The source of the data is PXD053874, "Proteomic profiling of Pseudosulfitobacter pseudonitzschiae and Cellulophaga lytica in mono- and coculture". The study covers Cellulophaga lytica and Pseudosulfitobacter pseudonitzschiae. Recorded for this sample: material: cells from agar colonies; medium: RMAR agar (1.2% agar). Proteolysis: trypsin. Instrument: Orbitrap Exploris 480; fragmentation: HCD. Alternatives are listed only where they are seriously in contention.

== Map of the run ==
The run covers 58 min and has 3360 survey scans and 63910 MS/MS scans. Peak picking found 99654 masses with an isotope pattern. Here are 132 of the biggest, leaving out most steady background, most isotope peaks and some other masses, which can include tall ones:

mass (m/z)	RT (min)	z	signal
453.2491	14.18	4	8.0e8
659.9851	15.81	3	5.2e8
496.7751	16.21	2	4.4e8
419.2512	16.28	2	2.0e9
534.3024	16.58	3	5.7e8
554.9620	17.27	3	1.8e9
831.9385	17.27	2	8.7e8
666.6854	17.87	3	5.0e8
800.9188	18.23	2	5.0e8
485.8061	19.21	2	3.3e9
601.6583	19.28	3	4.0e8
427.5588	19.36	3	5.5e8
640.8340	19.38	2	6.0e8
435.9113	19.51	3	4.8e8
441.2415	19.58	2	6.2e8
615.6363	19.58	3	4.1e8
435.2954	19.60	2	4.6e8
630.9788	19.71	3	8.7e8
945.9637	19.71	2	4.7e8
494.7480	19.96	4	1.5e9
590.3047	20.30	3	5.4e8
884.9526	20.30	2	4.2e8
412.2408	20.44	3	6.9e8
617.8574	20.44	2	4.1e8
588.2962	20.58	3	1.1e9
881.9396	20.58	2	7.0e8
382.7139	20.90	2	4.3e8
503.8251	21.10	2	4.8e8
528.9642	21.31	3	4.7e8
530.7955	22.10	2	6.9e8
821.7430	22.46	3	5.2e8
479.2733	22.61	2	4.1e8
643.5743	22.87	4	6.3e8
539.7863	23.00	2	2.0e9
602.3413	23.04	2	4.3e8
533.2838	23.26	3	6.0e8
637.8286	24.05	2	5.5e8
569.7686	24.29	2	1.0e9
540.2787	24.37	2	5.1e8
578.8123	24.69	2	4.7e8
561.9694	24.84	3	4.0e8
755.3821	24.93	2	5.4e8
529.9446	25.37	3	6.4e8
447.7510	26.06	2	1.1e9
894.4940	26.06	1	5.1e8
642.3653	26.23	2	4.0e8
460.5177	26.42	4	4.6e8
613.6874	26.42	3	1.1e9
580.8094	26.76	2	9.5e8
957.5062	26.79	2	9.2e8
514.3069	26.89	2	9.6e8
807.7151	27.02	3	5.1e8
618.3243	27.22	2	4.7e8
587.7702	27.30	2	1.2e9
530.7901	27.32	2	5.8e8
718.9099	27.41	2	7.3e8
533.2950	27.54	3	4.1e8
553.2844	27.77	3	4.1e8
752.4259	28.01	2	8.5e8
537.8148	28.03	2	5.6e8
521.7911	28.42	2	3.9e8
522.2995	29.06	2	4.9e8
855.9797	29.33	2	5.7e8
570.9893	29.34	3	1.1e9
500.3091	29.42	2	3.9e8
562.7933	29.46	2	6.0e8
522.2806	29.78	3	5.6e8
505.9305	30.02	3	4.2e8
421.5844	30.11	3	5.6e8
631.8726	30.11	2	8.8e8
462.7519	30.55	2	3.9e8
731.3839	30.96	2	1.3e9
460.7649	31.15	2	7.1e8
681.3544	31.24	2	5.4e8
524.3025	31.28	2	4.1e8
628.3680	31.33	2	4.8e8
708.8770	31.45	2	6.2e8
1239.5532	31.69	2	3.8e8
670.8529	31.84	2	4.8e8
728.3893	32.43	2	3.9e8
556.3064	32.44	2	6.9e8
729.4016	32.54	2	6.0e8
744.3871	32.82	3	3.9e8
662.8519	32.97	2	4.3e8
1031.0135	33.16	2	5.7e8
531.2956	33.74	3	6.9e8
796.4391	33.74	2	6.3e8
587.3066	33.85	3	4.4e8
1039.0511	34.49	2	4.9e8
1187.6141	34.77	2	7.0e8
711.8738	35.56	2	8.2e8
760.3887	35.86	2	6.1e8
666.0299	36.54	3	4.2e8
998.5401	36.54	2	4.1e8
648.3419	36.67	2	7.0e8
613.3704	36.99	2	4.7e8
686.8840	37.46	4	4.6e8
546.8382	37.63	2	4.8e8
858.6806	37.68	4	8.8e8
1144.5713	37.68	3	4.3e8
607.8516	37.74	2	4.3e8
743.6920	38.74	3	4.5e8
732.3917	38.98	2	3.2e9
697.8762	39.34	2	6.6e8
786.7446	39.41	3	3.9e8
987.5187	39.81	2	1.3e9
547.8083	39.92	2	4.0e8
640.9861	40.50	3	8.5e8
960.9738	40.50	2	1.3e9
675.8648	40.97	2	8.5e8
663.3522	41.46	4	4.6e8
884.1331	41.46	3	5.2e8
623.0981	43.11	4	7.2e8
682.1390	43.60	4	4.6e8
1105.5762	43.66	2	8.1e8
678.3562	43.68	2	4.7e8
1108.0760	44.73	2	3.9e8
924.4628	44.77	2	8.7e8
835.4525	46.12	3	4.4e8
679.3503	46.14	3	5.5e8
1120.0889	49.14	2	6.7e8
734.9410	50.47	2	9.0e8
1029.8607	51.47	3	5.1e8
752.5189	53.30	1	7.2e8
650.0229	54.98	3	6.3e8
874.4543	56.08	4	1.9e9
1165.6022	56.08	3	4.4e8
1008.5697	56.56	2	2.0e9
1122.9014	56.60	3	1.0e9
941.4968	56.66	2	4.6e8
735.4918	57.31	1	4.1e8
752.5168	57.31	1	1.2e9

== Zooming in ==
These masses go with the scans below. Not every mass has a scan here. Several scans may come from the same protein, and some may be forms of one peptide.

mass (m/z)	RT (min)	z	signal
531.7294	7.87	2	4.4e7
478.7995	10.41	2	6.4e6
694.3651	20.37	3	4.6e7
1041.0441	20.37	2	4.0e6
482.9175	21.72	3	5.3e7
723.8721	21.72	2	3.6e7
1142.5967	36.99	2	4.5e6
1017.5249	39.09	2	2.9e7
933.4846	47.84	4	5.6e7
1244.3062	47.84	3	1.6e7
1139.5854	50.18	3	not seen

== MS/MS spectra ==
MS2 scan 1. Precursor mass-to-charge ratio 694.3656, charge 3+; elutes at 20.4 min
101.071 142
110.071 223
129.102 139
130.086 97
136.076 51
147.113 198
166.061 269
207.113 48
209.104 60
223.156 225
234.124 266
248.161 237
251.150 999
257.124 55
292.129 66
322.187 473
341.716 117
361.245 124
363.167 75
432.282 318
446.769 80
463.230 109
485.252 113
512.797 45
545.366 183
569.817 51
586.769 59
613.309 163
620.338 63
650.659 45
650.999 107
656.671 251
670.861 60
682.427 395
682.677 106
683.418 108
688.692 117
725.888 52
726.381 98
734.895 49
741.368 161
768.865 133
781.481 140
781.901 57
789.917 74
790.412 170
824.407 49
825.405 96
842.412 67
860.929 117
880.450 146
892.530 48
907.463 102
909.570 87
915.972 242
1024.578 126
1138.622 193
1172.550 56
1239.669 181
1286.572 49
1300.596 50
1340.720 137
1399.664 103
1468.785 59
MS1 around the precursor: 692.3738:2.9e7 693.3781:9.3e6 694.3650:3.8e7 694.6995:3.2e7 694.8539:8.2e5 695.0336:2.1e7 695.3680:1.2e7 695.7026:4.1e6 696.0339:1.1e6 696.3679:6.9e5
Leading candidate: LHAYQQTTNDQVHIALTK
Conf.: 99%
Source protein: 3,4-dihydroxy-2-butanone 4-phosphate synthase (ribB, F0RDB2)
Interpreted peaks: 101.071 -> imm Q, 110.071 -> imm H, 129.102 -> y1-18, 130.086 -> y1-17, 136.076 -> imm Y, 147.113 -> y1, 209.104 -> int. HA, 223.156 -> a2, 234.124 -> b4-18^2, 248.161 -> y2, 251.150 -> b2, 257.124 -> int. QQ, 292.129 -> int. YQ, 322.187 -> b3, 341.716 -> y6^2, 361.245 -> y3, 363.167 -> int. AYQ, 432.282 -> y4, 446.769 -> y8-17^2, 463.230 -> b8-18^2, 485.252 -> b4, 512.797 -> y9^2, 545.366 -> y5, 569.817 -> y10^2, 586.769 -> b10^2, 613.309 -> b5, 620.338 -> y11^2, 656.671 -> y17^3, 670.861 -> y12^2, 682.427 -> y6, 688.692 -> precursor-17^3, 725.888 -> y13-18^2, 726.381 -> y13-17^2, 734.895 -> y13^2, 741.368 -> b6, 768.865 -> b13^2, 789.917 -> y14-18^2, 790.412 -> y14-17^2, 824.407 -> b7-18, 825.405 -> b14^2, 842.412 -> b7, 860.929 -> b15^2, 880.450 -> y15^2, 892.530 -> y8-17, 907.463 -> y16-17^2, 915.972 -> y16^2, 1024.578 -> y9, 1138.622 -> y10, 1239.669 -> y11, 1300.596 -> b11, 1340.720 -> y12, 1399.664 -> b12, 1468.785 -> y13

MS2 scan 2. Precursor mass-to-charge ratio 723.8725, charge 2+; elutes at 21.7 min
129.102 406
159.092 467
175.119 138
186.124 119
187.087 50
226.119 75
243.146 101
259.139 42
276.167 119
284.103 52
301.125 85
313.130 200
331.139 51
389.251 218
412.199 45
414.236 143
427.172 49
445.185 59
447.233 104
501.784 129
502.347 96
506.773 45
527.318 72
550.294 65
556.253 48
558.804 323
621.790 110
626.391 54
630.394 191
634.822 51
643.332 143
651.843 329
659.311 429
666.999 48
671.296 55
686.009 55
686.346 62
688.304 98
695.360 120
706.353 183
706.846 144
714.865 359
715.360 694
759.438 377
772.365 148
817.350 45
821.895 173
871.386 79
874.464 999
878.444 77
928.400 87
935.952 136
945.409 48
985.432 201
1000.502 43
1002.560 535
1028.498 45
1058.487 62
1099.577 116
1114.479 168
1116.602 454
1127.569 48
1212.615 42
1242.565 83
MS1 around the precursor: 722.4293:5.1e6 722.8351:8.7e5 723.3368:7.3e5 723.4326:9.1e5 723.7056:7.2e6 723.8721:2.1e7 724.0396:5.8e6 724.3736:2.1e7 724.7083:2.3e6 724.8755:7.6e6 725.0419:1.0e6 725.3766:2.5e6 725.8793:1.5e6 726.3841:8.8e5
Leading candidate: GSWNKDEQILTR
Conf.: 99%
Source protein: 3,4-dihydroxy-2-butanone 4-phosphate synthase (ribB, F0RDB2)
Interpreted peaks: 159.092 -> imm W, 175.119 -> y1, 243.146 -> int. NK, 259.139 -> y2-17, 276.167 -> y2, 313.130 -> b3-18, 331.139 -> b3, 389.251 -> y3, 427.172 -> b4-18, 445.185 -> b4, 501.784 -> y8^2, 550.294 -> y9-17^2, 556.253 -> b5-17, 558.804 -> y9^2, 630.394 -> y5, 643.332 -> y10-17^2, 651.843 -> y10^2, 688.304 -> b6, 695.360 -> y11^2, 714.865 -> precursor-18^2, 715.360 -> precursor-17^2, 759.438 -> y6, 817.350 -> b7, 874.464 -> y7, 945.409 -> b8, 1002.560 -> y8, 1058.487 -> b9, 1099.577 -> y9-17, 1116.602 -> y9
Probably mixed in: IGKDIVMAVKEGGPDPDSNAR (3+, m/z 723.71): 414.236 -> b4, 447.233 -> y4, 527.318 -> b5, 626.391 -> b6, 659.311 -> y6, 871.386 -> y8, 985.432 -> y10, 1114.479 -> y11, 1242.565 -> y12

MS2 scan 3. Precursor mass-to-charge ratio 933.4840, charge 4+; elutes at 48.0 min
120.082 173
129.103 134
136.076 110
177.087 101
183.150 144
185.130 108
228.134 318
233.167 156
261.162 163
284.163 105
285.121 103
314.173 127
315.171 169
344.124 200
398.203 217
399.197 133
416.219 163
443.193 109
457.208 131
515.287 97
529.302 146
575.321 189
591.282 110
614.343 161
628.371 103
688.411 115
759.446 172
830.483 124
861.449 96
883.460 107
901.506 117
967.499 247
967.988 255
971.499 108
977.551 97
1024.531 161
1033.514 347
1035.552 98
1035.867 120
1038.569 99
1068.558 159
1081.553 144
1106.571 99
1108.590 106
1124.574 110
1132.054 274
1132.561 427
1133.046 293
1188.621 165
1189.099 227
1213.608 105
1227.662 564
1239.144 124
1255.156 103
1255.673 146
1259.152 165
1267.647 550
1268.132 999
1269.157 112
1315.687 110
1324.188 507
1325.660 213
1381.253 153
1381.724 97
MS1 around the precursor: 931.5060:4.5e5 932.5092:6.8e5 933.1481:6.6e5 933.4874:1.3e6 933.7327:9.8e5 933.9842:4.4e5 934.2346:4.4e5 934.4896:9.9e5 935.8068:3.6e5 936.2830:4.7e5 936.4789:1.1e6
Leading candidate: INSTLVNNDILGTLTNNPDQKLEDMFAAINKEGK
Conf.: 99%
Source protein: 3,4-dihydroxy-2-butanone 4-phosphate synthase (ribB, F0RDB2)
Interpreted peaks: 120.082 -> imm F, 129.103 -> y1-18, 228.134 -> b2, 315.171 -> b3, 344.124 -> int. NND, 398.203 -> b4-18, 399.197 -> b4-17, 416.219 -> b4, 443.193 -> int. VNND, 457.208 -> int. NNDI, 529.302 -> b5, 575.321 -> y5, 628.371 -> b6, 688.411 -> y6, 759.446 -> y7, 830.483 -> y8, 861.449 -> y15^2, 967.499 -> y17^2, 971.499 -> b9, 977.551 -> y9, 1024.531 -> y18^2, 1081.553 -> y19^2, 1108.590 -> y10, 1132.054 -> y20^2, 1132.561 -> y20^2 iso1, 1188.621 -> y21^2, 1239.144 -> y22^2, 1267.647 -> y23^2, 1315.687 -> y24-17^2, 1324.188 -> y24^2

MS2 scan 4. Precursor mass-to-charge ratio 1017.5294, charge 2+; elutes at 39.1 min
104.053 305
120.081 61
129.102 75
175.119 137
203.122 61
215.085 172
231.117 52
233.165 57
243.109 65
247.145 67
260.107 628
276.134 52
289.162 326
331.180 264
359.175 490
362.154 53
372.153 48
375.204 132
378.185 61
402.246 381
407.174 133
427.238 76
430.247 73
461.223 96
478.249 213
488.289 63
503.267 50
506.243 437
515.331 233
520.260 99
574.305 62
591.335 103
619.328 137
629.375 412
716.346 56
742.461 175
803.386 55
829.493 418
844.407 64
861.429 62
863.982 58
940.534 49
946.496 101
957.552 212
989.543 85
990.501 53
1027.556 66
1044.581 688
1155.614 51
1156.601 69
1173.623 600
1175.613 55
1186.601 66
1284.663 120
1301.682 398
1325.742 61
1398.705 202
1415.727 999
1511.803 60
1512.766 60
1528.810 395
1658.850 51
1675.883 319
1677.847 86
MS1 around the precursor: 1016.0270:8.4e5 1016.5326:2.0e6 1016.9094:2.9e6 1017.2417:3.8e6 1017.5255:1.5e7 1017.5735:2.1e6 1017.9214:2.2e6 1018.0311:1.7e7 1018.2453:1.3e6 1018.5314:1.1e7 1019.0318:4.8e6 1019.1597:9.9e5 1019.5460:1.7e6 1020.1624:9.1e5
Leading candidate: GAMVFINQESQSLNLLNR
Conf.: 99%
Source protein: 3,4-dihydroxy-2-butanone 4-phosphate synthase (ribB, F0RDB2)
Interpreted peaks: 104.053 -> imm M, 120.081 -> imm F, 175.119 -> y1, 203.122 -> int. MV-28, 231.117 -> int. MV, 243.109 -> int. NQ, 247.145 -> int. VF, 260.107 -> b3, 289.162 -> y2, 331.180 -> a4, 359.175 -> b4, 372.153 -> int. NQE, 375.204 -> int. FIN, 378.185 -> int. MVF, 402.246 -> y3, 478.249 -> a5, 506.243 -> b5, 515.331 -> y4, 591.335 -> a6, 619.328 -> b6, 629.375 -> y5, 716.346 -> b7-17, 742.461 -> y6, 829.493 -> y7, 844.407 -> b8-17, 861.429 -> b8, 957.552 -> y8, 1027.556 -> y9-17, 1044.581 -> y9, 1155.614 -> y10-18, 1156.601 -> y10-17, 1173.623 -> y10, 1284.663 -> y11-17, 1301.682 -> y11, 1398.705 -> y12-17, 1415.727 -> y12, 1528.810 -> y13, 1658.850 -> y14-17, 1675.883 -> y14

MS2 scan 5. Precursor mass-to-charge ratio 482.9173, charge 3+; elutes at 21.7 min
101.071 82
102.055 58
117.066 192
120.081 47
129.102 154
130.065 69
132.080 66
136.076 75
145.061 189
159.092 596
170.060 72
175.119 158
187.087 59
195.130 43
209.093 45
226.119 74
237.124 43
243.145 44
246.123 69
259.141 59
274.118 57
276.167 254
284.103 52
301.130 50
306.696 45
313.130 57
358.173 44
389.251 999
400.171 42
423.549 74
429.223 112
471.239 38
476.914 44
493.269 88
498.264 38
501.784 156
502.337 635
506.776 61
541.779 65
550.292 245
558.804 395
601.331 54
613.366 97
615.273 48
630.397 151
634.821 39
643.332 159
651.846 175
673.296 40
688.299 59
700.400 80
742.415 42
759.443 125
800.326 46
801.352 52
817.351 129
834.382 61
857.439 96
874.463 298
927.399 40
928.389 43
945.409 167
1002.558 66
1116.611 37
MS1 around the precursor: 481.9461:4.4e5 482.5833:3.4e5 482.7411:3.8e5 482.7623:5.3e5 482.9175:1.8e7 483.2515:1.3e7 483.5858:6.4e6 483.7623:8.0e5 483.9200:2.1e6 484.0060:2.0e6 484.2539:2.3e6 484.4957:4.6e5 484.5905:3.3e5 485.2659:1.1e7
The same neutral mass as scan 2, in a different charge state and at about the same time. The peaks in common include scan 2's y5, y6, y7, y8, y8^2, y9, y9^2 and y10^2.
Leading candidate: GSWNKDEQILTR
Conf.: 99%
Source protein: 3,4-dihydroxy-2-butanone 4-phosphate synthase (ribB, F0RDB2)
Interpreted peaks: 101.071 -> imm Q, 102.055 -> imm E, 117.066 -> a2, 145.061 -> b2, 159.092 -> imm W, 175.119 -> y1, 195.130 -> y3^2, 243.145 -> int. NK, 246.123 -> int. SW-28, 259.141 -> y2-17, 274.118 -> int. SW, 276.167 -> y2, 301.130 -> int. WN, 306.696 -> y5-18^2, 313.130 -> b3-18, 358.173 -> int. NKD, 389.251 -> y3, 400.171 -> b7-18^2, 429.223 -> y7-17^2, 476.914 -> precursor-18^3, 493.269 -> y8-17^2, 501.784 -> y8^2, 502.337 -> y4, 550.292 -> y9-17^2, 558.804 -> y9^2, 613.366 -> y5-17, 630.397 -> y5, 643.332 -> y10-17^2, 651.846 -> y10^2, 688.299 -> b6, 742.415 -> y6-17, 759.443 -> y6, 800.326 -> b7-17, 817.351 -> b7, 857.439 -> y7-17, 874.463 -> y7, 927.399 -> b8-18, 928.389 -> b8-17, 945.409 -> b8, 1002.558 -> y8, 1116.611 -> y9

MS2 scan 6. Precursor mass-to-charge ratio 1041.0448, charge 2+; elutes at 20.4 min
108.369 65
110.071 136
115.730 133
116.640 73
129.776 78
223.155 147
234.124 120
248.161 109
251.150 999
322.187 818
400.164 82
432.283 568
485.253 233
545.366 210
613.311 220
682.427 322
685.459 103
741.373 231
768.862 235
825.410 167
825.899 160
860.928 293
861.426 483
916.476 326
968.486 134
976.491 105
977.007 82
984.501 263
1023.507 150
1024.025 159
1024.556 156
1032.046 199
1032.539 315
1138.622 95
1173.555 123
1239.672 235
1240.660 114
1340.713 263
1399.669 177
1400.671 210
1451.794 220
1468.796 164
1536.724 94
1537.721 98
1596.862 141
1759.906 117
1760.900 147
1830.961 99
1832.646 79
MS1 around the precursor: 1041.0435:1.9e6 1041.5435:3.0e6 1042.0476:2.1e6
Same neutral mass as scan 1, at another charge and at about the same time. Recurring here: scan 1's y2, y4, y5, y6, y10, y11, y12 and y13.
Leading candidate: LHAYQQTTNDQVHIALTK
Conf.: 99%
Source protein: 3,4-dihydroxy-2-butanone 4-phosphate synthase (ribB, F0RDB2)
Interpreted peaks: 110.071 -> imm H, 223.155 -> a2, 248.161 -> y2, 251.150 -> b2, 322.187 -> b3, 432.283 -> y4, 485.253 -> b4, 545.366 -> y5, 613.311 -> b5, 682.427 -> y6, 741.373 -> b6, 768.862 -> b13^2, 825.410 -> b14^2, 860.928 -> b15^2, 861.426 -> b15^2 iso1, 984.501 -> y17^2, 1032.046 -> precursor-18^2, 1032.539 -> precursor-17^2, 1138.622 -> y10, 1239.672 -> y11, 1340.713 -> y12, 1399.669 -> b12, 1400.671 -> b12 iso1, 1468.796 -> y13, 1536.724 -> b13, 1537.721 -> b13 iso1, 1596.862 -> y14, 1759.906 -> y15, 1760.900 -> y15 iso1, 1830.961 -> y16

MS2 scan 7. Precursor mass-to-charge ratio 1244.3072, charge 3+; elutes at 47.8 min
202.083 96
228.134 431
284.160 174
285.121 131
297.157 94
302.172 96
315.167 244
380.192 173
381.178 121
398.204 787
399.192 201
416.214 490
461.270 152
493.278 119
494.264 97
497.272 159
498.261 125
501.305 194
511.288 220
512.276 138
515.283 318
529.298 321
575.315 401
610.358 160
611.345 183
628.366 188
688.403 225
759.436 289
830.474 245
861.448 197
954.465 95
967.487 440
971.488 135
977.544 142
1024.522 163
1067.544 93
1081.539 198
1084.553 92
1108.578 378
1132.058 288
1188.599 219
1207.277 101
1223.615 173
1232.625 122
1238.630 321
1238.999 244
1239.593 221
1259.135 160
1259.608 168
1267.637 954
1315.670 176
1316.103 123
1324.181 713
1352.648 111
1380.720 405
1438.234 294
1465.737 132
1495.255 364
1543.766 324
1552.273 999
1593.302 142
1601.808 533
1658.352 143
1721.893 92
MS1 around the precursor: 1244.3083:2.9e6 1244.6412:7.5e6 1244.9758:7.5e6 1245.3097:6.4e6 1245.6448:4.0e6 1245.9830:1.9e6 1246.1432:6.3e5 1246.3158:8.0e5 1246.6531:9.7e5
Same neutral mass as scan 3, in a different charge state and at about the same time. The peaks in common include that scan's y10, y15^2, y17^2, y19^2, y20^2, y21^2, y23^2 and y24^2.
Leading candidate: INSTLVNNDILGTLTNNPDQKLEDMFAAINKEGK
Conf.: 99%
Source protein: 3,4-dihydroxy-2-butanone 4-phosphate synthase (ribB, F0RDB2)
Interpreted peaks: 202.083 -> int. NS, 228.134 -> b2, 284.160 -> int. STL-18, 297.157 -> b3-18, 302.172 -> int. STL, 315.167 -> b3, 398.204 -> b4-18, 399.192 -> b4-17, 416.214 -> b4, 461.270 -> y4, 501.305 -> a5, 511.288 -> b5-18, 512.276 -> b5-17, 529.298 -> b5, 575.315 -> y5, 610.358 -> b6-18, 611.345 -> b6-17, 628.366 -> b6, 688.403 -> y6, 759.436 -> y7, 830.474 -> y8, 861.448 -> y15^2, 967.487 -> y17^2, 971.488 -> b9, 977.544 -> y9, 1067.544 -> b10-17, 1081.539 -> y19^2, 1108.578 -> y10, 1132.058 -> y20^2, 1188.599 -> y21^2, 1223.615 -> y11, 1238.630 -> precursor-17^3, 1267.637 -> y23^2, 1315.670 -> y24-17^2, 1324.181 -> y24^2, 1352.648 -> y12, 1380.720 -> y25^2, 1438.234 -> y26^2, 1465.737 -> y13, 1495.255 -> y27^2, 1543.766 -> y28-17^2, 1552.273 -> y28^2, 1593.302 -> y29-17^2, 1601.808 -> y29^2, 1658.352 -> y30^2, 1721.893 -> y15

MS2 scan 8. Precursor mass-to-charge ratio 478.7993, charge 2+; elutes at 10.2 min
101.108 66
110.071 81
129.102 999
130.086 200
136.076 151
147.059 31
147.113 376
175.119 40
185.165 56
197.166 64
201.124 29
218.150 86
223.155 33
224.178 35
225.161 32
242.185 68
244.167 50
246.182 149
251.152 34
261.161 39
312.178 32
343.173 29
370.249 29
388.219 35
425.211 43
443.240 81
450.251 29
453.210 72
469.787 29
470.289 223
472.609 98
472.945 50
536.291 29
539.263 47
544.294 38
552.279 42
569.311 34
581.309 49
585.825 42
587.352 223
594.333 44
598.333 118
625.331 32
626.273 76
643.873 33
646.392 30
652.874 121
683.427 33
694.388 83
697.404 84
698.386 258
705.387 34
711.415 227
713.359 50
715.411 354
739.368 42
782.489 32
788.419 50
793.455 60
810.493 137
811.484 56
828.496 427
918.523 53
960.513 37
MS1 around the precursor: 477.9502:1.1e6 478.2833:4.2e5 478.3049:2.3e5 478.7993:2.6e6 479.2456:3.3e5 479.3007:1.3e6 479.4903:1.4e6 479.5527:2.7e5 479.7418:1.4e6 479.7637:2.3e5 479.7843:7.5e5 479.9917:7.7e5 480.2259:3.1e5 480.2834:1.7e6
Leading candidate: KLQGNGLVK
Conf.: 99%
Source protein: 3,4-dihydroxy-2-butanone 4-phosphate synthase (ribB, F0RDB2)
Interpreted peaks: 101.108 -> a1, 129.102 -> y1-18, 130.086 -> y1-17, 147.113 -> y1, 224.178 -> b2-18, 225.161 -> b2-17, 242.185 -> b2, 246.182 -> y2, 370.249 -> b3, 470.289 -> precursor-17^2, 581.309 -> b6-17, 587.352 -> y6, 598.333 -> b6, 694.388 -> b7-17, 698.386 -> y7-17, 711.415 -> b7, 715.411 -> y7, 793.455 -> b8-17, 828.496 -> y8

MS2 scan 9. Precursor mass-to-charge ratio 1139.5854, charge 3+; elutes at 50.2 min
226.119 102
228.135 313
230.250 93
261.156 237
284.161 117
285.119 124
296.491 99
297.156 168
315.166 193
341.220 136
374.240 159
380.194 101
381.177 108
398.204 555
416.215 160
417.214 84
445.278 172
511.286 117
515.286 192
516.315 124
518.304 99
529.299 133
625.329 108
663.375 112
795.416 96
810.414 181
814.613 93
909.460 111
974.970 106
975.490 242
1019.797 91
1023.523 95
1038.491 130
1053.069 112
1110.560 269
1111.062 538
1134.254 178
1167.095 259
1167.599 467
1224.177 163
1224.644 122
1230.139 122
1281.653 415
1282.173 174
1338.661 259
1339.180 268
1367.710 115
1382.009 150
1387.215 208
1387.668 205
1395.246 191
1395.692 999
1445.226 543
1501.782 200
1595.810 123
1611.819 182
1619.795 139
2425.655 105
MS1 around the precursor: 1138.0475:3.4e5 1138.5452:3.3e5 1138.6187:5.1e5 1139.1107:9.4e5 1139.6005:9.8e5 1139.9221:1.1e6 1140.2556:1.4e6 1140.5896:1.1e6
Against scan 7, this peptide measures about 314.17 Da lighter. Shared peaks include that scan's b2, b3, b4 and b5. Moved by the same mass: that scan's y5 to 261.156 (y2 here), y6 to 374.240 (y3 here), y7 to 445.278 (y4 here), y8 to 516.315 (y5 here), y9 to 663.375 (y6 here).
Leading candidate: INSTLVNNDILGTLTNNPDQKLEDMFAAINK
Conf.: 99%
Source protein: 3,4-dihydroxy-2-butanone 4-phosphate synthase (ribB, F0RDB2)
Interpreted peaks: 228.135 -> b2, 261.156 -> y2, 297.156 -> b3-18, 315.166 -> b3, 374.240 -> y3, 398.204 -> b4-18, 416.215 -> b4, 445.278 -> y4, 511.286 -> b5-18, 516.315 -> y5, 529.299 -> b5, 663.375 -> y6, 810.414 -> y14^2, 909.460 -> y8, 974.970 -> y17^2, 1038.491 -> y9, 1110.560 -> y20^2, 1111.062 -> y20^2 iso1, 1167.095 -> y21^2, 1167.599 -> y21^2 iso1, 1619.795 -> y14

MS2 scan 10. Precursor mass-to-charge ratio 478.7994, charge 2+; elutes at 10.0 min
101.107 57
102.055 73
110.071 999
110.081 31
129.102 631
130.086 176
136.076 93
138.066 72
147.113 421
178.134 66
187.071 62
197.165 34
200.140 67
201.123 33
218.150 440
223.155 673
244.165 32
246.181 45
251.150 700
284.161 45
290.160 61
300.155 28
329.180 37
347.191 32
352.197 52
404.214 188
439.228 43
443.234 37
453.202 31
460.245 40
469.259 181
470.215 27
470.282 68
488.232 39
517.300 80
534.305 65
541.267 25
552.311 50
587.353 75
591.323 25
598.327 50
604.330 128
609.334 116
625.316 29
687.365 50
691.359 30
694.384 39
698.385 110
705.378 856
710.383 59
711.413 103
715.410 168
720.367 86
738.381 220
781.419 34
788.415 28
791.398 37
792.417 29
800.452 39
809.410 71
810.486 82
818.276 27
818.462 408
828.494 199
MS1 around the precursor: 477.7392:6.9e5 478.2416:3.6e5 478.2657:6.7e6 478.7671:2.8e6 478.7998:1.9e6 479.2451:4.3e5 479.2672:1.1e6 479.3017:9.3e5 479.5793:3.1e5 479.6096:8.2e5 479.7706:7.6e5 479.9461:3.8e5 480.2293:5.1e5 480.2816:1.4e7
The same precursor as scan 8 and at about the same time. The peaks in common include scan 8's b6, b7, y1, y2, y6, y7 and y8.
Leading candidate: KLQGNGLVK
Conf.: 99%
Source protein: 3,4-dihydroxy-2-butanone 4-phosphate synthase (ribB, F0RDB2)
Interpreted peaks: 101.107 -> a1, 129.102 -> y1-18, 130.086 -> y1-17, 147.113 -> y1, 246.181 -> y2, 470.282 -> precursor-17^2, 587.353 -> y6, 598.327 -> b6, 694.384 -> b7-17, 698.385 -> y7-17, 711.413 -> b7, 715.410 -> y7, 810.486 -> b8, 828.494 -> y8
Probably mixed in: HLTSIGEAK (2+, m/z 478.26): 218.150 -> y2, 251.150 -> b2, 347.191 -> y3, 352.197 -> b3, 404.214 -> y4, 439.228 -> b4, 517.300 -> y5, 552.311 -> b5, 604.330 -> y6, 609.334 -> b6, 705.378 -> y7, 738.381 -> b7, 809.410 -> b8, 818.462 -> y8

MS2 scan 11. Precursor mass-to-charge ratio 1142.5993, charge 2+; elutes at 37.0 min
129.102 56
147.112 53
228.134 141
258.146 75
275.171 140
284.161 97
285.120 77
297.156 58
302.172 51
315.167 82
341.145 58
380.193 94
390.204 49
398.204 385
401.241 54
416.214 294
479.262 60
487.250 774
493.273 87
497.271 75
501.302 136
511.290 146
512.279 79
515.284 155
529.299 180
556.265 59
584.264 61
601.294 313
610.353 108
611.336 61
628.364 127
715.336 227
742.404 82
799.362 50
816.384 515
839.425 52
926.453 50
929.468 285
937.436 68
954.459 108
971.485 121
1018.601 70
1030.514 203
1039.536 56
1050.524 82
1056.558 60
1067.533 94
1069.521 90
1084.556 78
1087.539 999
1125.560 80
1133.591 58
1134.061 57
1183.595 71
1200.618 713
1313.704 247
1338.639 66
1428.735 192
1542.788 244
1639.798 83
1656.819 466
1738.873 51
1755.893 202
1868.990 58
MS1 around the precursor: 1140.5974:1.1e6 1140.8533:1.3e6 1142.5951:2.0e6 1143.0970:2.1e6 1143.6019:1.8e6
Against scan 9, this peptide measures about 1132.55 Da lighter. Shared peaks include that scan's b2, b3, b4 and b5. Moved by the same mass: scan 9's y14 to 487.250 (y4 here).
Leading candidate: INSTLVNNDILGTLTNNPDQK
Conf.: 99%
Source protein: 3,4-dihydroxy-2-butanone 4-phosphate synthase (ribB, F0RDB2)
Interpreted peaks: 129.102 -> y1-18, 147.112 -> y1, 228.134 -> b2, 258.146 -> y2-17, 275.171 -> y2, 284.161 -> int. STL-18, 297.156 -> b3-18, 302.172 -> int. STL, 315.167 -> b3, 341.145 -> int. PDQ, 390.204 -> y3, 398.204 -> b4-18, 401.241 -> int. STLV, 416.214 -> b4, 487.250 -> y4, 501.302 -> a5, 511.290 -> b5-18, 512.279 -> b5-17, 529.299 -> b5, 584.264 -> y5-17, 601.294 -> y5, 610.353 -> b6-18, 611.336 -> b6-17, 628.364 -> b6, 715.336 -> y6, 742.404 -> b7, 799.362 -> y7-17, 816.384 -> y7, 839.425 -> b8-17, 929.468 -> y8, 954.459 -> b9-17, 971.485 -> b9, 1030.514 -> y9, 1067.533 -> b10-17, 1069.521 -> y10-18, 1084.556 -> b10, 1087.539 -> y10, 1133.591 -> precursor-18^2, 1183.595 -> y11-17, 1200.618 -> y11, 1313.704 -> y12, 1428.735 -> y13, 1542.788 -> y14, 1639.798 -> y15-17, 1656.819 -> y15, 1738.873 -> y16-17, 1755.893 -> y16, 1868.990 -> y17

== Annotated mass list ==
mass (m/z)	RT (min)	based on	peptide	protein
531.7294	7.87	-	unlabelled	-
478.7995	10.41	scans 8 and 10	KLQGNGLVK	ribB
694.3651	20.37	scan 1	LHAYQQTTNDQVHIALTK	ribB
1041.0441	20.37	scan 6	LHAYQQTTNDQVHIALTK	ribB
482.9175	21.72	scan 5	GSWNKDEQILTR	ribB
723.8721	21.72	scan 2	GSWNKDEQILTR	ribB
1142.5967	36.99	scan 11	INSTLVNNDILGTLTNNPDQK	ribB
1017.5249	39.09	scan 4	GAMVFINQESQSLNLLNR	ribB
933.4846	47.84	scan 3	INSTLVNNDILGTLTNNPDQKLEDMFAAINKEGK	ribB
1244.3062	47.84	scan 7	INSTLVNNDILGTLTNNPDQKLEDMFAAINKEGK	ribB
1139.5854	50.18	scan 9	INSTLVNNDILGTLTNNPDQKLEDMFAAINK	ribB

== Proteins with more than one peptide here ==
- Scans 1, 2, 3, 4, 5, 6, 7, 8, 9, 10 and 11: 7 peptides of 3,4-dihydroxy-2-butanone 4-phosphate synthase (ribB, F0RDB2). These scans cover residues 228-309 and 315-323 of its 376 residues.